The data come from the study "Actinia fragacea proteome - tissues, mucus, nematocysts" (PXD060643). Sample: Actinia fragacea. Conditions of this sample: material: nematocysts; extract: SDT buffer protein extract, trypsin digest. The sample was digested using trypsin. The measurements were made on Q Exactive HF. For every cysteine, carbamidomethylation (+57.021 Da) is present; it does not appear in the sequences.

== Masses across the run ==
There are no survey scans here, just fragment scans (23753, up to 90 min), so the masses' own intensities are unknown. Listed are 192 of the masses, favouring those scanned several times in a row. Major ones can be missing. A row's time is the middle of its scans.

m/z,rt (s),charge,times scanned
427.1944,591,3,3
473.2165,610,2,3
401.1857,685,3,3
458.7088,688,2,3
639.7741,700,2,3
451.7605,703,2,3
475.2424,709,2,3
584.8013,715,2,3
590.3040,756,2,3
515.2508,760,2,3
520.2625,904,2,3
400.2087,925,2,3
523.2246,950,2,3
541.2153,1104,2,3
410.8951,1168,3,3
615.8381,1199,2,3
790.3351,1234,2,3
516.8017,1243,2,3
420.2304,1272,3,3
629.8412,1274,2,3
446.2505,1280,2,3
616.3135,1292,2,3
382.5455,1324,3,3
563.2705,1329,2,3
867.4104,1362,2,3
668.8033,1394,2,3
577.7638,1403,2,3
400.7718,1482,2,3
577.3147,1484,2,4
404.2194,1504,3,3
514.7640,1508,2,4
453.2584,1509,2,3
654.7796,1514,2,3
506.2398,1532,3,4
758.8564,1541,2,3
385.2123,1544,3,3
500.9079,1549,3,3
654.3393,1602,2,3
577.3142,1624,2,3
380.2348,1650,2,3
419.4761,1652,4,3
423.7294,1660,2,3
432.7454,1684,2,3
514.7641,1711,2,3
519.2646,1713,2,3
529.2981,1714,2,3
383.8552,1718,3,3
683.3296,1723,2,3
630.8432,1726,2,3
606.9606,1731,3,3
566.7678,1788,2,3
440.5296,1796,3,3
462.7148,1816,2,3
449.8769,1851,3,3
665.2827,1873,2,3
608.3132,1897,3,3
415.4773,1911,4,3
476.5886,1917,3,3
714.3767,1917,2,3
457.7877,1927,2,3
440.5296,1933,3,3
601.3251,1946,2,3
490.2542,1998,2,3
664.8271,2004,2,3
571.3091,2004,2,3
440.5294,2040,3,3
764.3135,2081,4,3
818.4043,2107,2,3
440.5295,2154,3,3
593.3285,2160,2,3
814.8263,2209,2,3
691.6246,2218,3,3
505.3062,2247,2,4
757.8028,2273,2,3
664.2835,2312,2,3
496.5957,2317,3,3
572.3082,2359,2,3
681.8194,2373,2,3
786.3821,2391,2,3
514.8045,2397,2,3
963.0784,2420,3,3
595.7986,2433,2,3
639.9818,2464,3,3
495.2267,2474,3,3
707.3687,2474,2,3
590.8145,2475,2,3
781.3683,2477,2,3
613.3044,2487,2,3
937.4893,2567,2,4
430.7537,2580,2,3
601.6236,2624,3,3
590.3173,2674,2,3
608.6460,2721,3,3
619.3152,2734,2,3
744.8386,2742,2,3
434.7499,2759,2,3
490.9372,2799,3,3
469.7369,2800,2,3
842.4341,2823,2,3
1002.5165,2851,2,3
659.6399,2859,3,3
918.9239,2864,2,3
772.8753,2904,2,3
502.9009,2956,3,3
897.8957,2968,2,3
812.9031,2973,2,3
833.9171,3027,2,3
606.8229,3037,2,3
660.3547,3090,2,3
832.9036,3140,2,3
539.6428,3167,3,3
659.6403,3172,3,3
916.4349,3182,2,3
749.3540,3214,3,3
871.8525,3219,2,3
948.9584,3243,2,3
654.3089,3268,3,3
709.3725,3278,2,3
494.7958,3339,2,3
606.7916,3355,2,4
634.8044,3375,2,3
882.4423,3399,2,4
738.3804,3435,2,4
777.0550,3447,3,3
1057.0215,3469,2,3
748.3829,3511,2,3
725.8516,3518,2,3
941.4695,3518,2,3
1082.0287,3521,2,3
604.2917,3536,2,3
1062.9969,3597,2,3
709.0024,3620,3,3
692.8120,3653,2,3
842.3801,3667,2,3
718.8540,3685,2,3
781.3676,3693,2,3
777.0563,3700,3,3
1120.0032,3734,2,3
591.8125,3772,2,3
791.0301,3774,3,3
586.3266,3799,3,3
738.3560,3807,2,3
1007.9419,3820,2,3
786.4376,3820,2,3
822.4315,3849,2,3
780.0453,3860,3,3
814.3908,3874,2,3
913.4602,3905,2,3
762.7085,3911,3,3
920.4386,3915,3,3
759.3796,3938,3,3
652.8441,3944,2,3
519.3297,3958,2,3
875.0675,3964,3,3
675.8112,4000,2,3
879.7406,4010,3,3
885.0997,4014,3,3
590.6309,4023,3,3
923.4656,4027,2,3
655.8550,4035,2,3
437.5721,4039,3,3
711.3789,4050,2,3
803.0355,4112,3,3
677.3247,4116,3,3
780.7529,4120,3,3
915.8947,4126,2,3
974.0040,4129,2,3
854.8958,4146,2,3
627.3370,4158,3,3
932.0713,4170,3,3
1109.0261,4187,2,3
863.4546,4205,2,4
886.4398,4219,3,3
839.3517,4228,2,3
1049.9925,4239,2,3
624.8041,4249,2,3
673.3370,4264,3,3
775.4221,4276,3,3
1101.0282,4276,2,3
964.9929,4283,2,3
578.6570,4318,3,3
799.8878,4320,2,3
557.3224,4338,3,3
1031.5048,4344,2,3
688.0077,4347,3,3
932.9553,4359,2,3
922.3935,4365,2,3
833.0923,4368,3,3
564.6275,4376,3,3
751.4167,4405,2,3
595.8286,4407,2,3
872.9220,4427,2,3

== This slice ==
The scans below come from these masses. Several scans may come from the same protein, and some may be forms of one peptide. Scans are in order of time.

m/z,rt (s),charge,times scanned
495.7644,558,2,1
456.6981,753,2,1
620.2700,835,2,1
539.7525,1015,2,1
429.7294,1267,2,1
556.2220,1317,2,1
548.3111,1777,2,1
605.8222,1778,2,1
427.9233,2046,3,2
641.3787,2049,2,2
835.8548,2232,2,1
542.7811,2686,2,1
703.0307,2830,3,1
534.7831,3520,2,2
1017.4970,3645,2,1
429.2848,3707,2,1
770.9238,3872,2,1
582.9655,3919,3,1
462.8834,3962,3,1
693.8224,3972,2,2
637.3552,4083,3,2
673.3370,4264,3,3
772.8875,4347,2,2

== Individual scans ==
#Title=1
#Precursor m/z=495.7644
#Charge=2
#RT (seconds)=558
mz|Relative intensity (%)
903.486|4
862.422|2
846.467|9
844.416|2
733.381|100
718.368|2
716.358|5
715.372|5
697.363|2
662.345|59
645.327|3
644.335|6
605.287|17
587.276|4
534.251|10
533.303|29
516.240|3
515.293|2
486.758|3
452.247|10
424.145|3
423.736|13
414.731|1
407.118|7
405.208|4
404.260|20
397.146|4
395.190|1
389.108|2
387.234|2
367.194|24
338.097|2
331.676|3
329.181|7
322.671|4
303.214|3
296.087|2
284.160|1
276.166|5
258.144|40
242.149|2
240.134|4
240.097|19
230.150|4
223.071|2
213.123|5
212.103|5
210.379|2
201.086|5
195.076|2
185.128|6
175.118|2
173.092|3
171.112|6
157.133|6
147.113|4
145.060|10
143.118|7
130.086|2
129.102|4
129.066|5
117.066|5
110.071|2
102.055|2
Fragment assignments: 147.113 is y1 +K; 303.214 is y2 +R; 404.260 is y3 +T; 533.303 is y4 +E; 662.345 is y5 +E; 331.676 is y5(2+); 733.381 is y6 +A; 367.194 is y6(2+); 846.467 is y7 +L; 423.736 is y7(2+); 903.486 is y8 +G; 452.247 is y8(2+); 145.060 is b2 +SG; 258.144 is b3 +L; 329.181 is b4 +A; 844.416 is b8; 129.102 is y1-H2O; 130.086 is y1-NH3; 387.234 is y3-NH3; 515.293 is y4-H2O; 644.335 is y5-H2O; 322.671 is y5-H2O(2+); 715.372 is y6-H2O; 716.358 is y6-NH3; 414.731 is y7-H2O(2+); 240.134 is b3-H2O; 117.066 is a2; 230.150 is a3; 486.758 is parent-H2O(2+); 143.118 is GL-CO internal; 157.133 is LA-CO internal; 171.112 is GL internal; 173.092 is AE-CO internal; 185.128 is LA internal; 201.086 is AE internal; 242.149 is GLA internal; 516.240 is EETR internal; 102.055 is immonium E
Best match: SGLAEETRK
ID confidence: near certain, 99%
Protein: Hemicentin-1-like (LOC116296164, A0A6P8I5H0, Actinia tenebrosa)

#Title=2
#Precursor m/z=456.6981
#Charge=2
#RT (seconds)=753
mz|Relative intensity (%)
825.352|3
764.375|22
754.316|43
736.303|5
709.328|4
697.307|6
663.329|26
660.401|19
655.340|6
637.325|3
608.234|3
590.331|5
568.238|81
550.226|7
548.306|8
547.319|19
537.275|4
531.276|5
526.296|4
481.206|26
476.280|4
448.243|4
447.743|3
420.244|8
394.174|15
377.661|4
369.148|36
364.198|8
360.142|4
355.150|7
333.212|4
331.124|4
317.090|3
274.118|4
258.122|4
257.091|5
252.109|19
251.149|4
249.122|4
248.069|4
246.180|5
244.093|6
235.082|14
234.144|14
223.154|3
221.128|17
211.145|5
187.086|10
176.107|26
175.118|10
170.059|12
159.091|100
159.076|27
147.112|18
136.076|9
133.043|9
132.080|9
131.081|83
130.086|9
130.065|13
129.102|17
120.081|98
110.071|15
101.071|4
Fragment assignments: 147.112 is y1 +K; 234.144 is y2 +S; 394.174 is y3 +C; 481.206 is y4 +S; 568.238 is y5 +S; 754.316 is y6 +W; 377.661 is y6(2+); 825.352 is y7 +A; 159.076 is b2 +SA; 129.102 is y1-H2O; 130.086 is y1-NH3; 550.226 is y5-H2O; 736.303 is y6-H2O; 369.148 is y6-NH3(2+); 131.081 is a2; 248.069 is SC internal; 258.122 is AW internal; 274.118 is WS internal; 133.043 is immonium C(cam); 159.091 is immonium W
Best match: SAWSSCSK
ID confidence: near certain, 99%
Protein: Hemicentin-1-like (LOC116296164, A0A6P8I5H0, Actinia tenebrosa)

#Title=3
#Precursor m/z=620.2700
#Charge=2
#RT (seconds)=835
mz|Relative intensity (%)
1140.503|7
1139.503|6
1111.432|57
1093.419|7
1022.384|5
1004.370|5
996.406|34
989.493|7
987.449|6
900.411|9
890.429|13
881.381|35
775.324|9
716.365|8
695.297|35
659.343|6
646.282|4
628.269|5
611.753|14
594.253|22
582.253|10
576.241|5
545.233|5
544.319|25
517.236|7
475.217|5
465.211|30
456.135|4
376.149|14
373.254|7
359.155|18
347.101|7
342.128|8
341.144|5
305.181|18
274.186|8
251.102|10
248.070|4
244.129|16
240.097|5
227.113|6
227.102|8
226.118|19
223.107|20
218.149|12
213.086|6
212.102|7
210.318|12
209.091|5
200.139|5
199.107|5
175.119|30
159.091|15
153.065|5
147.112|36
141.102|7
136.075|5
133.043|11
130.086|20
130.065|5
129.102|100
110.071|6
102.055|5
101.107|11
Fragment assignments: 147.112 is y1 +K; 218.149 is y2 +A; 305.181 is y3 +S; 465.211 is y4 +C; 594.253 is y5 +E; 695.297 is y6 +T; 881.381 is y7 +W; 996.406 is y8 +D; 1111.432 is y9 +D; 244.129 is b2 +KD; 359.155 is b3 +D; 545.233 is b4 +W; 646.282 is b5 +T; 775.324 is b6 +E; 1022.384 is b8 +CS; 1093.419 is b9 +A; 129.102 is y1-H2O; 130.086 is y1-NH3; 200.139 is y2-H2O; 576.241 is y5-H2O; 226.118 is b2-H2O; 227.102 is b2-NH3; 341.144 is b3-H2O; 342.128 is b3-NH3; 628.269 is b5-H2O; 1004.370 is b8-H2O; 101.107 is a1; 517.236 is a4; 611.753 is parent-NH3(2+); 248.070 is CS internal; 102.055 is immonium E; 133.043 is immonium C(cam); 159.091 is immonium W
Best match: KDDWTECSAK
ID confidence: near certain, 99%
Protein: Hemicentin-1-like (LOC116296164, A0A6P8I5H0, Actinia tenebrosa)

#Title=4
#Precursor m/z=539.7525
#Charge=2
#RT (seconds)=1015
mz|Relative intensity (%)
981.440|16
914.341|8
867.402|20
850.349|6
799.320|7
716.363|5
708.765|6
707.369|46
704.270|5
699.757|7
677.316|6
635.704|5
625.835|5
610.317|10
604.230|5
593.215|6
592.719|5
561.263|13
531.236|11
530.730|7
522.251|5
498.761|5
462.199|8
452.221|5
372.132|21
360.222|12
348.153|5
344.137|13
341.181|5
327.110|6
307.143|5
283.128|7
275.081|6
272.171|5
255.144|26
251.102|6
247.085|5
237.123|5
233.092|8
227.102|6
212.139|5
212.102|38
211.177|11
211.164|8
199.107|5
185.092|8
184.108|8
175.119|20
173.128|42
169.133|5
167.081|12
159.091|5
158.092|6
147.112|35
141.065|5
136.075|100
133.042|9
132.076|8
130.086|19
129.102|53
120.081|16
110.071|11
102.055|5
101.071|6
Fragment assignments: 147.112 is y1 +K; 360.222 is y3 +NV; 610.317 is y5 +SY; 707.369 is y6 +P; 867.402 is y7 +C; 981.440 is y8 +N; 212.102 is b2 +PN; 372.132 is b3 +C; 129.102 is y1-H2O; 130.086 is y1-NH3; 184.108 is a2; 344.137 is a3; 531.236 is parent-NH3(2+); 167.081 is PS-H2O internal; 185.092 is PS internal; 233.092 is SY-H2O internal; 247.085 is NC-CO internal; 251.102 is SY internal; 275.081 is NC internal; 348.153 is PSY internal; 462.199 is PSYN internal; 561.263 is PSYNV internal; 133.042 is immonium C(cam); 136.075 is immonium Y
Best match: PNCPSYNVK
ID confidence: near certain, 99%
Protein: Hemicentin-1-like (LOC116296164, A0A6P8I5H0, Actinia tenebrosa)

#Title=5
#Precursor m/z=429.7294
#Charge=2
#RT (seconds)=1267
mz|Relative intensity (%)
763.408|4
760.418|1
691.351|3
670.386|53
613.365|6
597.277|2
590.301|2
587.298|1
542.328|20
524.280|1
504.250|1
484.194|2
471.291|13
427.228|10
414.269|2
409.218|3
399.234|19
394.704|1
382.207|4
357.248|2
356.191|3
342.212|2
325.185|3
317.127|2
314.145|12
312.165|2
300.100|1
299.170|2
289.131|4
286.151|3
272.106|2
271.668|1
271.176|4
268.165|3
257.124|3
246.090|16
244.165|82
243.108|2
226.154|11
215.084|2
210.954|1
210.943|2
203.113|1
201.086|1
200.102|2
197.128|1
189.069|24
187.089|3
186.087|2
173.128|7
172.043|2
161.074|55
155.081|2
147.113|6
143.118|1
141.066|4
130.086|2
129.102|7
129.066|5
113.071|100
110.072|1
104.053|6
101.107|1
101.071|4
Fragment assignments: 147.113 is y1 +K; 244.165 is y2 +P; 357.248 is y3 +I; 414.269 is y4 +G; 471.291 is y5 +G; 542.328 is y6 +A; 271.668 is y6(2+); 613.365 is y7 +A; 670.386 is y8 +G; 189.069 is b2 +GM; 246.090 is b3 +G; 317.127 is b4 +A; 129.102 is y1-H2O; 130.086 is y1-NH3; 226.154 is y2-H2O; 484.194 is b7-H2O; 597.277 is b8-H2O; 161.074 is a2; 289.131 is a4; 101.071 is GA-CO internal; 129.066 is GA internal; 186.087 is AGG internal; 200.102 is GAA internal; 257.124 is GAAG internal; 268.165 is GIP internal; 299.170 is AGGI internal; 325.185 is GGIP internal; 101.107 is immonium K; 104.053 is immonium M
Best match: GMGAAGGIPK
ID confidence: near certain, 99%
Protein: Hemicentin-1-like (LOC116296164, A0A6P8I5H0, Actinia tenebrosa)

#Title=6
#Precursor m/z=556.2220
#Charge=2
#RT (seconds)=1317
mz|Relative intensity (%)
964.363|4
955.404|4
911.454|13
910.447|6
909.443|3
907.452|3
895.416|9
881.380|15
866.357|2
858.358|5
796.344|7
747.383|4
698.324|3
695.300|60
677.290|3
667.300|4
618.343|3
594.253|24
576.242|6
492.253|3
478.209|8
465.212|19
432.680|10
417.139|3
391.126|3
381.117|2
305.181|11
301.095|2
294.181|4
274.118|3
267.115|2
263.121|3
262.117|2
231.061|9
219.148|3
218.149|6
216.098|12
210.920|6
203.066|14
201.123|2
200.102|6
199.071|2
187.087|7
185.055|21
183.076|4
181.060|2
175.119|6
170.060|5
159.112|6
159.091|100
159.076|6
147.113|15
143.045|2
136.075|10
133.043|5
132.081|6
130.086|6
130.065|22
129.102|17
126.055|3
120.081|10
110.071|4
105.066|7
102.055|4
Against scan 3, this peptide measures about 128.10 Da lighter. The peaks in common include that scan's y1, y2, y3, y4, y5, y6 and y7. Moved by the same mass: that scan's b3 to 231.061 (b2 here), b4 to 417.139 (b3 here).
Fragment assignments: 147.113 is y1 +K; 218.149 is y2 +A; 305.181 is y3 +S; 465.212 is y4 +C; 594.253 is y5 +E; 695.300 is y6 +T; 881.380 is y7 +W; 231.061 is b2 +DD; 417.139 is b3 +W; 129.102 is y1-H2O; 130.086 is y1-NH3; 201.123 is y2-NH3; 576.242 is y5-H2O; 677.290 is y6-H2O; 432.680 is y7-NH3(2+); 203.066 is a2; 159.076 is SA internal; 391.126 is TEC internal; 102.055 is immonium E; 133.043 is immonium C(cam); 159.091 is immonium W
Best match: DDWTECSAK
ID confidence: near certain, 99%
Protein: Hemicentin-1-like (LOC116296164, A0A6P8I5H0, Actinia tenebrosa)

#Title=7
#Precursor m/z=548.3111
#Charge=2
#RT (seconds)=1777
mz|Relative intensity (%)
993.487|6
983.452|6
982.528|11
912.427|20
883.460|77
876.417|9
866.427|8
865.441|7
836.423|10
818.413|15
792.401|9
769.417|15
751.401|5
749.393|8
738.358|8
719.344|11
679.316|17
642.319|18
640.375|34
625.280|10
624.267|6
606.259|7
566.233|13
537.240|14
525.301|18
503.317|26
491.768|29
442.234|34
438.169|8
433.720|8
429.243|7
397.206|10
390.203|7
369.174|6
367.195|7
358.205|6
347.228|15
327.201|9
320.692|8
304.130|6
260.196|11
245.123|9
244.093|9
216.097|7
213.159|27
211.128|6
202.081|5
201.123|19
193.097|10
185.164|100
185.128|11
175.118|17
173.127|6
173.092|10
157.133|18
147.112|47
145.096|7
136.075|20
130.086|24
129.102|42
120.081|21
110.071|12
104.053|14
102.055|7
Fragment assignments: 147.112 is y1 +K; 260.196 is y2 +I; 347.228 is y3 +S; 503.317 is y5 +GV; 640.375 is y6 +H; 320.692 is y6(2+); 769.417 is y7 +E; 883.460 is y8 +N; 442.234 is y8(2+); 982.528 is y9 +V; 491.768 is y9(2+); 213.159 is b2 +LV; 327.201 is b3 +N; 749.393 is b7; 836.423 is b8 +S; 129.102 is y1-H2O; 130.086 is y1-NH3; 751.401 is y7-H2O; 866.427 is y8-NH3; 433.720 is y8-NH3(2+); 818.413 is b8-H2O; 185.164 is a2; 173.127 is SI-CO internal; 201.123 is SI internal; 216.097 is NE-CO internal; 244.093 is NE internal; 438.169 is NEHG internal; 102.055 is immonium E; 110.071 is immonium H
Best match: LVNEHGVSIK
ID confidence: near certain, 99%
Protein: Hemicentin-1-like (LOC116296164, A0A6P8I5H0, Actinia tenebrosa)

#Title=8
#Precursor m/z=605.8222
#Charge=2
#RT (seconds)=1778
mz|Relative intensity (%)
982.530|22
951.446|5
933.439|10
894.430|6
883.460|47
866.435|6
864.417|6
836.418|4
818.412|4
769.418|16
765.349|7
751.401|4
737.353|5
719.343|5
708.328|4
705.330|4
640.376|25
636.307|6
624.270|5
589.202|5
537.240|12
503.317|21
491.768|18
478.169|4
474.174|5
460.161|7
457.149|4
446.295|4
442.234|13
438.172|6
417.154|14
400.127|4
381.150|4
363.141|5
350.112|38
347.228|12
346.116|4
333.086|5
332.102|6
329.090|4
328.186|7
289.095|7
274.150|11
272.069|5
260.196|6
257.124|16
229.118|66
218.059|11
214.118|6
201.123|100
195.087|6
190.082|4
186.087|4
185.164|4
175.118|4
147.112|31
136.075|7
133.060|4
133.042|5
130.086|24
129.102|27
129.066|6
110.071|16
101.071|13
Compared with scan 7, the neutral mass is about 115.02 Da heavier. Shared peaks include scan 7's y2, y3, y5, y6, y7, y8, y9 and y9(2+). Moved by the same mass: scan 7's b2 to 328.186 (b3 here), b7 to 864.417 (b8 here), b8 to 951.446 (b9 here).
Fragment assignments: 147.112 is y1 +K; 260.196 is y2 +I; 347.228 is y3 +S; 446.295 is y4 +V; 503.317 is y5 +G; 640.376 is y6 +H; 769.418 is y7 +E; 883.460 is y8 +N; 982.530 is y9 +V; 491.768 is y9(2+); 229.118 is b2 +DL; 328.186 is b3 +V; 708.328 is b6 +NEH; 765.349 is b7 +G; 864.417 is b8 +V; 951.446 is b9 +S; 129.102 is y1-H2O; 130.086 is y1-NH3; 751.401 is y7-H2O; 866.435 is y8-NH3; 933.439 is b9-H2O; 201.123 is a2; 737.353 is a7; 836.418 is a8; 195.087 is HG internal; 214.118 is VN internal; 363.141 is NEH-H2O internal; 381.150 is NEH internal; 438.172 is NEHG internal; 110.071 is immonium H
Best match: DLVNEHGVSIK
ID confidence: near certain, 99%
Protein: Hemicentin-1-like (LOC116296164, A0A6P8I5H0, Actinia tenebrosa)

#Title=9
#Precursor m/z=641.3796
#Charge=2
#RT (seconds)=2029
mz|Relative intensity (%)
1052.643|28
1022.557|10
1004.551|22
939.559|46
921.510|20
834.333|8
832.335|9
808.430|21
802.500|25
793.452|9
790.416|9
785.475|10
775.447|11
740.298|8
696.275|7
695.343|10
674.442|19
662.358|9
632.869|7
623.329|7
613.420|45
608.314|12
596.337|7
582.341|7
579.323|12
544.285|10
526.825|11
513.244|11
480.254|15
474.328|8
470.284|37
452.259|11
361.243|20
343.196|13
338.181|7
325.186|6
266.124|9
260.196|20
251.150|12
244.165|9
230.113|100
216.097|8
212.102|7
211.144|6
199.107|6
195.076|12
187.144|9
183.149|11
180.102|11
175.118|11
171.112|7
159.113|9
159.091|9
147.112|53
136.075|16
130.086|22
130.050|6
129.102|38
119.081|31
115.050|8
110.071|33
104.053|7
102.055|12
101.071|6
Fragment assignments: 147.112 is y1 +K; 260.196 is y2 +I; 361.243 is y3 +T; 474.328 is y4 +L; 674.442 is y6 +SL; 802.500 is y7 +Q; 939.559 is y8 +H; 470.284 is y8(2+); 1052.643 is y9 +I; 526.825 is y9(2+); 230.113 is b2 +TQ; 343.196 is b3 +I; 480.254 is b4 +H; 608.314 is b5 +Q; 695.343 is b6 +S; 808.430 is b7 +L; 921.510 is b8 +L; 1022.557 is b9 +T; 129.102 is y1-H2O; 130.086 is y1-NH3; 785.475 is y7-NH3; 582.341 is y10-NH3(2+); 212.102 is b2-H2O; 325.186 is b3-H2O; 790.416 is b7-H2O; 452.259 is b8-H2O(2+); 1004.551 is b9-H2O; 632.869 is parent-NH3(2+); 216.097 is QS internal; 251.150 is IH internal; 266.124 is HQ internal; 101.071 is immonium Q; 110.071 is immonium H
Best match: TQIHQSLLTIK
ID confidence: near certain, 99%
Protein: Hemicentin-1-like (LOC116296164, A0A6P8I5H0, Actinia tenebrosa)

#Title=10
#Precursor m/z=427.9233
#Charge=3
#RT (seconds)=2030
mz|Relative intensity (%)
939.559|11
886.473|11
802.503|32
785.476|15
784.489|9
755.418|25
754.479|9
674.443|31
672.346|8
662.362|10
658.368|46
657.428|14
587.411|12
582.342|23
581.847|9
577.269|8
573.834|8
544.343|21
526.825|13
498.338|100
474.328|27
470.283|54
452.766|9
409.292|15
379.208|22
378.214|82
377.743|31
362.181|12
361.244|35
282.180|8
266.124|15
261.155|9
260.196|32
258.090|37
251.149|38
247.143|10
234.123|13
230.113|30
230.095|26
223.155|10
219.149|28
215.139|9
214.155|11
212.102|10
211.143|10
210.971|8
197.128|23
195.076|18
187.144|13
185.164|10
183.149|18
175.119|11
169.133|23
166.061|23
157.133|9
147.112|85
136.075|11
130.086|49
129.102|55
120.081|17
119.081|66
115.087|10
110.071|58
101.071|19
The same neutral mass as scan 9, in a different charge state and at about the same time. The peaks in common include scan 9's y2, y3, y4, y6, y7, y8, y8(2+) and y9(2+).
Fragment assignments: 147.112 is y1 +K; 260.196 is y2 +I; 361.244 is y3 +T; 474.328 is y4 +L; 587.411 is y5 +L; 674.443 is y6 +S; 802.503 is y7 +Q; 939.559 is y8 +H; 470.283 is y8(2+); 526.825 is y9(2+) +I; 230.113 is b2 +TQ; 129.102 is y1-H2O; 130.086 is y1-NH3; 784.489 is y7-H2O; 785.476 is y7-NH3; 581.847 is y10-H2O(2+); 582.342 is y10-NH3(2+); 212.102 is b2-H2O; 379.208 is QIH internal; 101.071 is immonium Q; 110.071 is immonium H
Best match: TQIHQSLLTIK
ID confidence: near certain, 99%
Protein: Hemicentin-1-like (LOC116296164, A0A6P8I5H0, Actinia tenebrosa)

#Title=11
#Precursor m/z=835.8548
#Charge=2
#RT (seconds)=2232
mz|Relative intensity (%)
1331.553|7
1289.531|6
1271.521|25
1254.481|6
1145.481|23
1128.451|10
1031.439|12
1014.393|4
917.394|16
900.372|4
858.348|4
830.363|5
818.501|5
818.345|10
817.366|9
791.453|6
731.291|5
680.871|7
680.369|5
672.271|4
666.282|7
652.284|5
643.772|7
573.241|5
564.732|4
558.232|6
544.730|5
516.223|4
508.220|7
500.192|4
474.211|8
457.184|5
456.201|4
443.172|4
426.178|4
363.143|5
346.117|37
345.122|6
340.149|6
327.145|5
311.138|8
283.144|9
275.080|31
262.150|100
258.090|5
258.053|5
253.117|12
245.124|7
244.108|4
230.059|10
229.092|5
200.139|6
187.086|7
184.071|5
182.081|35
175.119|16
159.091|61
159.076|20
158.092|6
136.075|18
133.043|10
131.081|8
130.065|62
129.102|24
Fragment assignments: 182.081 is y1 +Y; 253.117 is y2 +A; 340.149 is y3 +S; 275.080 is b2 +CN; 346.117 is b3 +A; 474.211 is b4 +K; 731.291 is b6 +PC; 917.394 is b8 +SV; 1031.439 is b9 +N; 516.223 is b9(2+); 544.730 is b10(2+) +G; 1145.481 is b11 +G; 573.241 is b11(2+); 1331.553 is b12 +W; 666.282 is b12(2+); 508.220 is y4-H2O; 258.053 is b2-NH3; 456.201 is b4-H2O; 457.184 is b4-NH3; 900.372 is b8-NH3; 1128.451 is b11-NH3; 564.732 is b11-NH3(2+); 133.043 is a1; 131.081 is SA-CO internal; 159.076 is SA internal; 200.139 is AK internal; 229.092 is NGG internal; 244.108 is GW internal; 258.090 is PC internal; 345.122 is PCS internal; 558.232 is PCSVN internal; 136.075 is immonium Y; 159.091 is immonium W
Best match: CNAKPCSVNGGWSAY
ID confidence: near certain, 99%
Protein: Hemicentin-1-like (LOC116296164, A0A6P8I5H0, Actinia tenebrosa)

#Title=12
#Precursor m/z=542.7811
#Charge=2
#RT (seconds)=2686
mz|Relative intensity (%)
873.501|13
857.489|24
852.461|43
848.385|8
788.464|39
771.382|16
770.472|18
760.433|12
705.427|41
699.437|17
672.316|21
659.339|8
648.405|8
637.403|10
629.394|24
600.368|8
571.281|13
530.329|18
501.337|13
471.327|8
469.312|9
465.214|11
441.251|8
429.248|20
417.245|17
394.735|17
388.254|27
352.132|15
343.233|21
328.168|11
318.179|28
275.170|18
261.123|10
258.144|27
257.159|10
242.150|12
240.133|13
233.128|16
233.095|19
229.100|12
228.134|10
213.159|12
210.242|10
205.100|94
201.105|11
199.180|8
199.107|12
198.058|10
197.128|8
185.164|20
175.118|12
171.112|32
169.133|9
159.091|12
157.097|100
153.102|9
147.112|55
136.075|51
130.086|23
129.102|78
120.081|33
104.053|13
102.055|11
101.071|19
Fragment assignments: 147.112 is y1 +K; 275.170 is y2 +Q; 388.254 is y3 +L; 501.337 is y4 +I; 648.405 is y5 +F; 705.427 is y6 +G; 852.461 is y7 +M[+15.9949]; 233.095 is b2 +TM; 129.102 is y1-H2O; 130.086 is y1-NH3; 257.159 is y2-H2O; 258.144 is y2-NH3; 788.464 is y7-CH4SO; 205.100 is a2; 352.132 is a3; 318.179 is GFI internal; 465.214 is M[+15.9949]GFI internal; 101.071 is immonium Q; 104.053 is immonium M; 120.081 is immonium F
Best match: TMM[+15.9949]GFILQK
ID confidence: near certain, 99%
Protein: Hemicentin-1-like (LOC116296164, A0A6P8I5H0, Actinia tenebrosa)

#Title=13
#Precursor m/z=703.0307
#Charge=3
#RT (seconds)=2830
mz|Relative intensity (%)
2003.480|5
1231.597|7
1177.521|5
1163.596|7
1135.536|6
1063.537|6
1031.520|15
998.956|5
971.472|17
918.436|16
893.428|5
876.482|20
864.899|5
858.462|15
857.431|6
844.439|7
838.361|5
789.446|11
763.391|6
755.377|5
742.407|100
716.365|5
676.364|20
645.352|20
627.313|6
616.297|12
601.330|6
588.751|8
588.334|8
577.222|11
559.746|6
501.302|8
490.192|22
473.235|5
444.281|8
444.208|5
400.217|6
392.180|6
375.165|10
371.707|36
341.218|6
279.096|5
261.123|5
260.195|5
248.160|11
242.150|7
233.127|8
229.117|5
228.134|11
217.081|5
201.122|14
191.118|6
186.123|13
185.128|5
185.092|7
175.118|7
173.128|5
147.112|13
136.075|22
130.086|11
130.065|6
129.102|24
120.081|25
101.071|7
Fragment assignments: 147.112 is y1 +K; 248.160 is y2 +T; 444.281 is y4 +PV; 501.302 is y5 +G; 588.334 is y6 +S; 645.352 is y7 +G; 742.407 is y8 +P; 371.707 is y8(2+); 857.431 is y9 +D; 971.472 is y10 +N; 1231.597 is y12 +PY; 616.297 is y12(2+); 716.365 is y14(2+) +LS; 186.123 is b2 +GK; 400.217 is b4 +VD; 676.364 is b6 +YI; 789.446 is b7 +L; 876.482 is b8 +S; 129.102 is y1-H2O; 130.086 is y1-NH3; 242.150 is y5-H2O(2+); 858.462 is b8-H2O; 173.128 is LS-CO internal; 185.092 is SP internal; 201.122 is LS internal; 233.127 is PY-CO internal; 261.123 is PY internal; 279.096 is DY internal; 375.165 is PYN internal; 392.180 is DYI internal; 490.192 is PYND internal; 136.075 is immonium Y
Best match: GKVDYILSPYNDPGSGPVTK
ID confidence: near certain, 99%
Protein: Hemicentin-1-like (LOC116296164, A0A6P8I5H0, Actinia tenebrosa)

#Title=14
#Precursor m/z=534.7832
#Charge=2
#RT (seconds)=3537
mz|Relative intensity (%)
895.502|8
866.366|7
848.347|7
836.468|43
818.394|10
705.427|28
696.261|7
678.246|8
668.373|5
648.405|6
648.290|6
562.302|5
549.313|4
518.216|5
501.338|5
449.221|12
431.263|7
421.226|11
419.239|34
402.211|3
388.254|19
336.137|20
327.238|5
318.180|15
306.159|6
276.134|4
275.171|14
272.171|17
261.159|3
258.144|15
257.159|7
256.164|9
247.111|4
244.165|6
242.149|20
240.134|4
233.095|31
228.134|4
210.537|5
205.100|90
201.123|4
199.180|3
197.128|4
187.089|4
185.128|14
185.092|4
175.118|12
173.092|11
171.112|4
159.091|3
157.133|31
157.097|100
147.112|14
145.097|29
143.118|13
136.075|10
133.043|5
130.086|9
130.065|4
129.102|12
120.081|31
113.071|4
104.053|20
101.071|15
Relative to scan 12, this peptide measures about 16.00 Da lighter. Shared peaks include scan 12's b2, y1, y2, y3, y4, y5 and y6. Moved by the same mass: that scan's y7 to 836.468.
Fragment assignments: 147.112 is y1 +K; 275.171 is y2 +Q; 388.254 is y3 +L; 501.338 is y4 +I; 648.405 is y5 +F; 705.427 is y6 +G; 836.468 is y7 +M; 233.095 is b2 +TM; 129.102 is y1-H2O; 130.086 is y1-NH3; 257.159 is y2-H2O; 258.144 is y2-NH3; 205.100 is a2; 336.137 is a3; 318.180 is GFI internal; 431.263 is GFIL internal; 449.221 is MGFI internal; 101.071 is immonium Q; 104.053 is immonium M; 120.081 is immonium F
Best match: TMMGFILQK
ID confidence: near certain, 99%
Protein: Hemicentin-1-like (LOC116296164, A0A6P8I5H0, Actinia tenebrosa)

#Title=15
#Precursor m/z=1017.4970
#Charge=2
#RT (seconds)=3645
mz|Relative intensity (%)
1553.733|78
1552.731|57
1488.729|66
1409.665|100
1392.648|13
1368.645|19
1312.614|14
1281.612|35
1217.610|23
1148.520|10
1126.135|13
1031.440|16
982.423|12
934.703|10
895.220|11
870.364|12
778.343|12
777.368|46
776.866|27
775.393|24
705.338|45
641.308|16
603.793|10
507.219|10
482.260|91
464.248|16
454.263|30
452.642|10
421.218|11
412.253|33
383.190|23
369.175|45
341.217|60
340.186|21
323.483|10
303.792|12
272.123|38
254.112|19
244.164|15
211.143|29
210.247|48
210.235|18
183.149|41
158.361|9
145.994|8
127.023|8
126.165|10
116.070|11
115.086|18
Fragment assignments: 244.164 is y2 +PK; 341.217 is y3 +P; 412.253 is y4 +A; 775.393 is y7 +FTD; 1281.612 is y11; 641.308 is y11(2+); 1368.645 is y12 +S; 1552.731 is y14 +PS; 776.866 is y14(2+); 272.123 is b3 +VGD; 369.175 is b4 +P; 482.260 is b5 +L; 1217.610 is y11-CH4SO; 1488.729 is y14-CH4SO; 254.112 is b3-H2O; 464.248 is b5-H2O; 454.263 is a5; 383.190 is GDPL internal; 777.368 is y14(2+)+i; 1553.733 is y14+i
Best match: VGDPLPSSPM[+15.9949]YVFTDAPPK
ID confidence: near certain, 99%
Protein: Hemicentin-1-like (LOC116296164, A0A6P8I5H0, Actinia tenebrosa)

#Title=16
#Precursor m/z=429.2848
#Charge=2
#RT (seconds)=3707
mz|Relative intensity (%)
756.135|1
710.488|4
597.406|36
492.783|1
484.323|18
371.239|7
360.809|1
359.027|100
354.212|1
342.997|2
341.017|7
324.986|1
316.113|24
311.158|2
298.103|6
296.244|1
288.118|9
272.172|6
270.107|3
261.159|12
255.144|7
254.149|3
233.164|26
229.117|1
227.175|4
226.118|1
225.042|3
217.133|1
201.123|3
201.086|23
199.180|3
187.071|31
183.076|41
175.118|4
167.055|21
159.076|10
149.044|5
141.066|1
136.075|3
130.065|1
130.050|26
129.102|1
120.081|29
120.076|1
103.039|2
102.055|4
Fragment assignments: 175.118 is y1 +R; 272.172 is y2 +P; 371.239 is y3 +V; 484.323 is y4 +L; 597.406 is y5 +L; 710.488 is y6 +L; 261.159 is b2 +FL; 255.144 is y2-NH3; 354.212 is y3-NH3; 233.164 is a2; 120.081 is immonium F
Best match: FLLLVPR
ID confidence: near certain, 99%
Protein: Transcription elongation regulator 1-like (LOC116308607, A0A6P8J5J5, Actinia tenebrosa)

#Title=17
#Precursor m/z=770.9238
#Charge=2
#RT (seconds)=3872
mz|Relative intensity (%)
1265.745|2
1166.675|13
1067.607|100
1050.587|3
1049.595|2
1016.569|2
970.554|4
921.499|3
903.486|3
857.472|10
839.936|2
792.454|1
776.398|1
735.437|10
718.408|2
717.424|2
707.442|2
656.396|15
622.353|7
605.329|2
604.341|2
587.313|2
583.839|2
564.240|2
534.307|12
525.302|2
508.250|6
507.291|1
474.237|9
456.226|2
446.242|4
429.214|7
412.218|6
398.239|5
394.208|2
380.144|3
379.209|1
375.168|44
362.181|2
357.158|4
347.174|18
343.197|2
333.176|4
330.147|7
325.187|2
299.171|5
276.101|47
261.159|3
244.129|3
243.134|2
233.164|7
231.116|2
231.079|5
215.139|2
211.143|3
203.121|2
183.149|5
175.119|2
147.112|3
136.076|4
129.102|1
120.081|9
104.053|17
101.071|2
Fragment assignments: 147.112 is y1 +K; 333.176 is y3 +GE; 656.396 is y6 +PLI; 857.472 is y8 +SN; 970.554 is y9 +I; 1067.607 is y10 +P; 534.307 is y10(2+); 1166.675 is y11 +V; 583.839 is y11(2+); 1265.745 is y12 +V; 276.101 is b3 +SGM; 375.168 is b4 +V; 474.237 is b5 +V; 129.102 is y1-H2O; 1049.595 is y10-H2O; 1050.587 is y10-NH3; 525.302 is y10-H2O(2+); 718.408 is y14-H2O(2+); 357.158 is b4-H2O; 456.226 is b5-H2O; 347.174 is a4; 446.242 is a5; 183.149 is PI-CO internal; 203.121 is MV-CO internal; 211.143 is PI internal; 231.116 is MV internal; 325.187 is NPL internal; 412.218 is PISN internal; 622.353 is PISNPL internal; 104.053 is immonium M
Best match: SGMVVPISNPLIGEK
ID confidence: near certain, 99%
Protein: Hemicentin-1-like (LOC116296164, A0A6P8I5H0, Actinia tenebrosa)

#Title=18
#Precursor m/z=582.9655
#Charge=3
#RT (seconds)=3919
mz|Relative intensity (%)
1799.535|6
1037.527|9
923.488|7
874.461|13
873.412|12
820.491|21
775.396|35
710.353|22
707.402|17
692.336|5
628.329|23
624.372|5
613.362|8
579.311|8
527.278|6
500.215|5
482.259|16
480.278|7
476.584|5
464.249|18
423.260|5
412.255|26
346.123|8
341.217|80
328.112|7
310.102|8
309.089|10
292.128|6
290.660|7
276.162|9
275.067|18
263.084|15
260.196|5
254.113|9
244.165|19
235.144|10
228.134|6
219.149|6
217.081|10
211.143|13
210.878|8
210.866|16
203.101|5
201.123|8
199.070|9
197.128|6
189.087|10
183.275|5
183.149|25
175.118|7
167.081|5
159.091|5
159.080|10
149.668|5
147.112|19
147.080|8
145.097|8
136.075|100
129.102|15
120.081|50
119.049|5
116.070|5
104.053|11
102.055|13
Against scan 15, the neutral mass is about 287.10 Da lighter. The peaks in common include that scan's y2, y3, y4 and y7.
Fragment assignments: 147.112 is y1 +K; 244.165 is y2 +P; 341.217 is y3 +P; 412.255 is y4 +A; 527.278 is y5 +D; 628.329 is y6 +T; 775.396 is y7 +F; 874.461 is y8 +V; 1037.527 is y9 +Y; 211.143 is b2 +PL; 482.259 is b5 +PSS; 579.311 is b6 +P; 710.353 is b7 +M; 873.412 is b8 +Y; 129.102 is y1-H2O; 464.249 is b5-H2O; 692.336 is b7-H2O; 183.149 is a2; 189.087 is TD-CO internal; 199.070 is TD-H2O internal; 217.081 is TD internal; 500.215 is PSSPM internal; 104.053 is immonium M; 120.081 is immonium F; 136.075 is immonium Y
Best match: PLPSSPMYVFTDAPPK
ID confidence: near certain, 99%
Protein: Hemicentin-1-like (LOC116296164, A0A6P8I5H0, Actinia tenebrosa)

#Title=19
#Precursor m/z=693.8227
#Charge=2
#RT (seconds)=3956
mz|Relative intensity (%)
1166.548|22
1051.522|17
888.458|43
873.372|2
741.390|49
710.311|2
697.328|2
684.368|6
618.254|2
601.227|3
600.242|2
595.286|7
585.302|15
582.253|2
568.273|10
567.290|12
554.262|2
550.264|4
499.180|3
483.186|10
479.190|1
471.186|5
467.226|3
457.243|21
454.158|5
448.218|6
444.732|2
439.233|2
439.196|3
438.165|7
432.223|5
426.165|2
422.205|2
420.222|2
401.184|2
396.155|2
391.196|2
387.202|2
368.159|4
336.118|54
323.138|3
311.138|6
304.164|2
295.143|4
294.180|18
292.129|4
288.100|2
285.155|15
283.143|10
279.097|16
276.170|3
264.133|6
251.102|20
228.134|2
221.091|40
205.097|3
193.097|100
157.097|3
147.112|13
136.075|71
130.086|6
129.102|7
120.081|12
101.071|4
Fragment assignments: 147.112 is y1 +K; 294.180 is y2 +F; 457.243 is y3 +Y; 585.302 is y4 +Q; 684.368 is y5 +V; 741.390 is y6 +G; 888.458 is y7 +F; 444.732 is y7(2+); 1051.522 is y8 +Y; 1166.548 is y9 +D; 221.091 is b2 +GY; 336.118 is b3 +D; 499.180 is b4 +Y; 129.102 is y1-H2O; 130.086 is y1-NH3; 276.170 is y2-H2O; 439.233 is y3-H2O; 567.290 is y4-H2O; 568.273 is y4-NH3; 193.097 is a2; 471.186 is a4; 157.097 is GV internal; 205.097 is FG internal; 228.134 is VQ internal; 251.102 is YD-CO internal; 264.133 is QY-CO internal; 279.097 is YD internal; 283.143 is YF-CO internal; 285.155 is GVQ internal; 292.129 is QY internal; 304.164 is FGV internal; 311.138 is YF internal; 368.159 is YFG internal; 391.196 is VQY internal; 426.165 is DYF internal; 432.223 is FGVQ internal; 439.196 is QYF internal; 448.218 is GVQY internal; 467.226 is YFGV internal; 483.186 is DYFG internal; 101.071 is immonium Q; 120.081 is immonium F; 136.075 is immonium Y
Best match: GYDYFGVQYFK
ID confidence: near certain, 99%
Protein: Hemicentin-1-like (LOC116296164, A0A6P8I5H0, Actinia tenebrosa)

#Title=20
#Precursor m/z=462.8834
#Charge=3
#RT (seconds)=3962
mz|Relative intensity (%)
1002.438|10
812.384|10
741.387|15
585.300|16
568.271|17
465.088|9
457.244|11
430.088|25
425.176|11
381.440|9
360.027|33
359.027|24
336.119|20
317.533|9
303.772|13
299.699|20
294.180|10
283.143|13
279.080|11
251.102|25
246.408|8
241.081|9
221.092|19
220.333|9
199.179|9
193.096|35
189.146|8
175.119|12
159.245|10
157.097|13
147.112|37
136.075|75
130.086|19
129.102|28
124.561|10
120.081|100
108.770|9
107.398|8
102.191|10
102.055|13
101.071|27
Same neutral mass as scan 19, in a different charge state and at about the same time. Shared peaks include that scan's b2, b3, y1, y2, y3, y4 and y6.
Fragment assignments: 147.112 is y1 +K; 294.180 is y2 +F; 457.244 is y3 +Y; 585.300 is y4 +Q; 741.387 is y6 +GV; 221.092 is b2 +GY; 336.119 is b3 +D; 129.102 is y1-H2O; 130.086 is y1-NH3; 568.271 is y4-NH3; 193.096 is a2; 157.097 is GV internal; 101.071 is immonium Q; 120.081 is immonium F; 136.075 is immonium Y
Best match: GYDYFGVQYFK
ID confidence: near certain, 99%
Protein: Hemicentin-1-like (LOC116296164, A0A6P8I5H0, Actinia tenebrosa)

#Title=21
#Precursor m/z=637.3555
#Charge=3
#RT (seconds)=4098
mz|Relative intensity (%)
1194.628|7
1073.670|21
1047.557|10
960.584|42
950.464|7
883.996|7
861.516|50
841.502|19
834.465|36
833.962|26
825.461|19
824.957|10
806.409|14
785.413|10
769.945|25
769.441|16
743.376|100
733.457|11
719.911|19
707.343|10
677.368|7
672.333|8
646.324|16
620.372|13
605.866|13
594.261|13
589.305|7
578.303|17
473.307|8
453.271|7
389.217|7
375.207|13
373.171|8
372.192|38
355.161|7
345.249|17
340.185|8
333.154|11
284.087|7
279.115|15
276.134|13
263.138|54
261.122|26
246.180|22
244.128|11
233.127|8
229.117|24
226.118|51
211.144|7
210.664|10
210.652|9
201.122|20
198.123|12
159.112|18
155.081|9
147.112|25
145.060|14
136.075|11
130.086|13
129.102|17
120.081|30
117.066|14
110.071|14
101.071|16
Fragment assignments: 147.112 is y1 +K; 246.180 is y2 +V; 345.249 is y3 +V; 473.307 is y4 +Q; 620.372 is y5 +F; 733.457 is y6 +L; 861.516 is y8 +GA; 960.584 is y9 +V; 1073.670 is y10 +L; 605.866 is y11(2+) +H; 719.911 is y13(2+) +NN; 769.441 is y14(2+) +V; 833.962 is y15(2+) +E; 145.060 is b2 +GS; 244.128 is b3 +V; 373.171 is b4 +E; 950.464 is b9; 129.102 is y1-H2O; 130.086 is y1-NH3; 824.957 is y15-H2O(2+); 226.118 is b3-H2O; 355.161 is b4-H2O; 117.066 is a2; 201.122 is VE-CO internal; 229.117 is VE internal; 276.134 is FQ internal; 389.217 is LFQ internal; 101.071 is immonium Q; 110.071 is immonium H; 120.081 is immonium F; 769.945 is y14(2+)+i; 825.461 is y15-H2O(2+)+i; 834.465 is y15(2+)+i
Best match: GSVEVNNHLVGALFQVVK
ID confidence: toss-up, 50%
Competing matches: GSVEVNNHLVGAIFQVVK [toss-up, 50%]
I/L variants: identical fragment masses.
Protein: Hemicentin-1-like (LOC116296164, A0A6P8I5H0, Actinia tenebrosa)

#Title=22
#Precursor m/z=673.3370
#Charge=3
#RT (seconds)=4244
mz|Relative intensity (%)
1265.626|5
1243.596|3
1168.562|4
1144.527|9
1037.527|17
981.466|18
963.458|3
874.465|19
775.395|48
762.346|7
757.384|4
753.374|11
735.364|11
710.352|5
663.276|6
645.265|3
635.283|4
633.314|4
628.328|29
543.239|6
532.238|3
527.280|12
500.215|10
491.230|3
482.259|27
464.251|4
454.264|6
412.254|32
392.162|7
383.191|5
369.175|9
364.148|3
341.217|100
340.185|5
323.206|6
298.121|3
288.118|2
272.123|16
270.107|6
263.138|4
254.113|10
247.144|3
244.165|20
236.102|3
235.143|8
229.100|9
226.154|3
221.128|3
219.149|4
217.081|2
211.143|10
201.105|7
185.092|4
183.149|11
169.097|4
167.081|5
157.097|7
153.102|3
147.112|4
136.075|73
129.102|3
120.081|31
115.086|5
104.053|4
Compared with scan 15, this peptide measures about 15.99 Da lighter. Shared peaks include scan 15's b3, b4, b5, y2, y3, y4 and y7. Moved by the same mass, divided by the ion's charge: that scan's y11 to 1265.626, y11(2+) to 633.314.
Fragment assignments: 147.112 is y1 +K; 244.165 is y2 +P; 341.217 is y3 +P; 412.254 is y4 +A; 527.280 is y5 +D; 628.328 is y6 +T; 775.395 is y7 +F; 874.465 is y8 +V; 1037.527 is y9 +Y; 1168.562 is y10 +M; 1265.626 is y11 +P; 633.314 is y11(2+); 157.097 is b2 +VG; 272.123 is b3 +D; 369.175 is b4 +P; 482.259 is b5 +L; 753.374 is b8 +PSS; 981.466 is b10 +PM; 1144.527 is b11 +Y; 1243.596 is b12 +V; 226.154 is y2-H2O; 323.206 is y3-H2O; 757.384 is y7-H2O; 254.113 is b3-H2O; 464.251 is b5-H2O; 735.364 is b8-H2O; 963.458 is b10-H2O; 129.102 is a2; 454.264 is a5; 167.081 is PS-H2O internal; 169.097 is AP internal; 183.149 is PL-CO internal; 185.092 is PS internal; 201.105 is PM-CO internal; 211.143 is PL internal; 217.081 is TD internal; 219.149 is VF-CO internal; 229.100 is PM internal; 235.143 is YV-CO internal; 247.144 is VF internal; 263.138 is YV internal; 270.107 is GDP internal; 288.118 is TDA internal; 364.148 is FTD internal; 383.191 is GDPL internal; 392.162 is PMY internal; 491.230 is PMYV internal; 500.215 is PSSPM internal; 663.276 is PSSPMY internal; 104.053 is immonium M; 120.081 is immonium F; 136.075 is immonium Y
Best match: VGDPLPSSPMYVFTDAPPK
ID confidence: near certain, 99%
Protein: Hemicentin-1-like (LOC116296164, A0A6P8I5H0, Actinia tenebrosa)

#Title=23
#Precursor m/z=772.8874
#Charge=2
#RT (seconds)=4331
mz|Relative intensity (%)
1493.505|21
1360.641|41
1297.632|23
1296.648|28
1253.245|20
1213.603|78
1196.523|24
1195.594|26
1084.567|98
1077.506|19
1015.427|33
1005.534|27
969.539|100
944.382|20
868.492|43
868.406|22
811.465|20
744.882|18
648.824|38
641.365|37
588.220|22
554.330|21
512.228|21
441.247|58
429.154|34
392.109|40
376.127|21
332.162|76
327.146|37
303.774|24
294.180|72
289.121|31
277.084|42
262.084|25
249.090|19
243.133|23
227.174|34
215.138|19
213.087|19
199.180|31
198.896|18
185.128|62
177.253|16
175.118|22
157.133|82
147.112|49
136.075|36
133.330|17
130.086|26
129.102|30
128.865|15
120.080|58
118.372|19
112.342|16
Fragment assignments: 147.112 is y1 +K; 294.180 is y2 +F; 441.247 is y3 +F; 554.330 is y4 +L; 641.365 is y5 +S; 811.465 is y7 +GL; 868.492 is y8 +G; 969.539 is y9 +T; 1084.567 is y10 +D; 1213.603 is y11 +E; 1360.641 is y12 +M[+15.9949]; 185.128 is b2 +AI; 332.162 is b3 +M[+15.9949]; 129.102 is y1-H2O; 130.086 is y1-NH3; 1195.594 is y11-H2O; 1296.648 is y12-CH4SO; 157.133 is a2; 249.090 is M[+15.9949]E-CO internal; 277.084 is M[+15.9949]E internal; 392.109 is M[+15.9949]ED internal; 120.080 is immonium F
Best match: AIM[+15.9949]EDTGGLSLFFK
ID confidence: near certain, 99%
Protein: Hemicentin-1-like (LOC116296164, A0A6P8I5H0, Actinia tenebrosa)

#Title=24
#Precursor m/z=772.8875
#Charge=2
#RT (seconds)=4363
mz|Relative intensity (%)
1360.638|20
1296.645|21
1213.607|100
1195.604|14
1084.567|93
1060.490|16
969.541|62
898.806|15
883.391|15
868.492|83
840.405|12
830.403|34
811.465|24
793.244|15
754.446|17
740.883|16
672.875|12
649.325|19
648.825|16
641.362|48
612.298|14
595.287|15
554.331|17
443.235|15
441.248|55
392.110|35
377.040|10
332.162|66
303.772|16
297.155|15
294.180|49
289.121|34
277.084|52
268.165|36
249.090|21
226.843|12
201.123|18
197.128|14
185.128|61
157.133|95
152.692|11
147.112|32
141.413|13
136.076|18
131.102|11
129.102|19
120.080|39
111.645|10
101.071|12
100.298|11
The same precursor as scan 23. Recurring here: that scan's y4, y5, y7, y8, y9, y10, y11 and y12.
Fragment assignments: 147.112 is y1 +K; 294.180 is y2 +F; 441.248 is y3 +F; 554.331 is y4 +L; 641.362 is y5 +S; 754.446 is y6 +L; 811.465 is y7 +G; 868.492 is y8 +G; 969.541 is y9 +T; 1084.567 is y10 +D; 1213.607 is y11 +E; 1360.638 is y12 +M[+15.9949]; 185.128 is b2 +AI; 332.162 is b3 +M[+15.9949]; 129.102 is y1-H2O; 1195.604 is y11-H2O; 1296.645 is y12-CH4SO; 268.165 is b3-CH4SO; 840.405 is b9-CH4SO; 157.133 is a2; 740.883 is parent-CH4SO(2+); 201.123 is LS internal; 249.090 is M[+15.9949]E-CO internal; 277.084 is M[+15.9949]E internal; 392.110 is M[+15.9949]ED internal; 120.080 is immonium F
Best match: AIM[+15.9949]EDTGGLSLFFK
ID confidence: near certain, 99%
Protein: Hemicentin-1-like (LOC116296164, A0A6P8I5H0, Actinia tenebrosa)

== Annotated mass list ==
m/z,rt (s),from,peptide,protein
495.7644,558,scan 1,SGLAEETRK,Hemicentin-1-like (A0A6P8I5H0)
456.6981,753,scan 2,SAWSSCSK,Hemicentin-1-like (A0A6P8I5H0)
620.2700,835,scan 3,KDDWTECSAK,Hemicentin-1-like (A0A6P8I5H0)
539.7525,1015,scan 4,PNCPSYNVK,Hemicentin-1-like (A0A6P8I5H0)
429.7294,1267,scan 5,GMGAAGGIPK,Hemicentin-1-like (A0A6P8I5H0)
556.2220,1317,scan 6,DDWTECSAK,Hemicentin-1-like (A0A6P8I5H0)
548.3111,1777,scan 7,LVNEHGVSIK,Hemicentin-1-like (A0A6P8I5H0)
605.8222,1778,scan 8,DLVNEHGVSIK,Hemicentin-1-like (A0A6P8I5H0)
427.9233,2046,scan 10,TQIHQSLLTIK,Hemicentin-1-like (A0A6P8I5H0)
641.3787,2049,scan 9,TQIHQSLLTIK,Hemicentin-1-like (A0A6P8I5H0)
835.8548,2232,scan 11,CNAKPCSVNGGWSAY,Hemicentin-1-like (A0A6P8I5H0)
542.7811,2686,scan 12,TMM[+15.9949]GFILQK,Hemicentin-1-like (A0A6P8I5H0)
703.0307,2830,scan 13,GKVDYILSPYNDPGSGPVTK,Hemicentin-1-like (A0A6P8I5H0)
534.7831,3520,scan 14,TMMGFILQK,Hemicentin-1-like (A0A6P8I5H0)
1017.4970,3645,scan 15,VGDPLPSSPM[+15.9949]YVFTDAPPK,Hemicentin-1-like (A0A6P8I5H0)
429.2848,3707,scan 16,FLLLVPR,Transcription elongation regulator 1-like (A0A6P8J5J5)
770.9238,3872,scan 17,SGMVVPISNPLIGEK,Hemicentin-1-like (A0A6P8I5H0)
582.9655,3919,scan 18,PLPSSPMYVFTDAPPK,Hemicentin-1-like (A0A6P8I5H0)
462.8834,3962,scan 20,GYDYFGVQYFK,Hemicentin-1-like (A0A6P8I5H0)
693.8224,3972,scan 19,GYDYFGVQYFK,Hemicentin-1-like (A0A6P8I5H0)
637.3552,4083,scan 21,GSVEVNNHLVGALFQVVK (I or L uncertain),Hemicentin-1-like (A0A6P8I5H0)
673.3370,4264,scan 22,VGDPLPSSPMYVFTDAPPK,Hemicentin-1-like (A0A6P8I5H0)
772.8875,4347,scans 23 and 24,AIM[+15.9949]EDTGGLSLFFK,Hemicentin-1-like (A0A6P8I5H0)

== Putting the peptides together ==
- Scans 1, 2, 3, 4, 5, 6, 7, 8, 9, 10, 11, 12, 13, 14, 15, 17, 18, 19, 20, 21, 22, 23 and 24: 18 peptides of Hemicentin-1-like (LOC116296164, A0A6P8I5H0, Actinia tenebrosa). These scans cover residues 66-76, 117-126, 144-152, 221-243, 269-277, 304-331, 358-366, 433-452, 490-508, 549-562, 701-715, 736-746 and 796-806 of its 894 residues.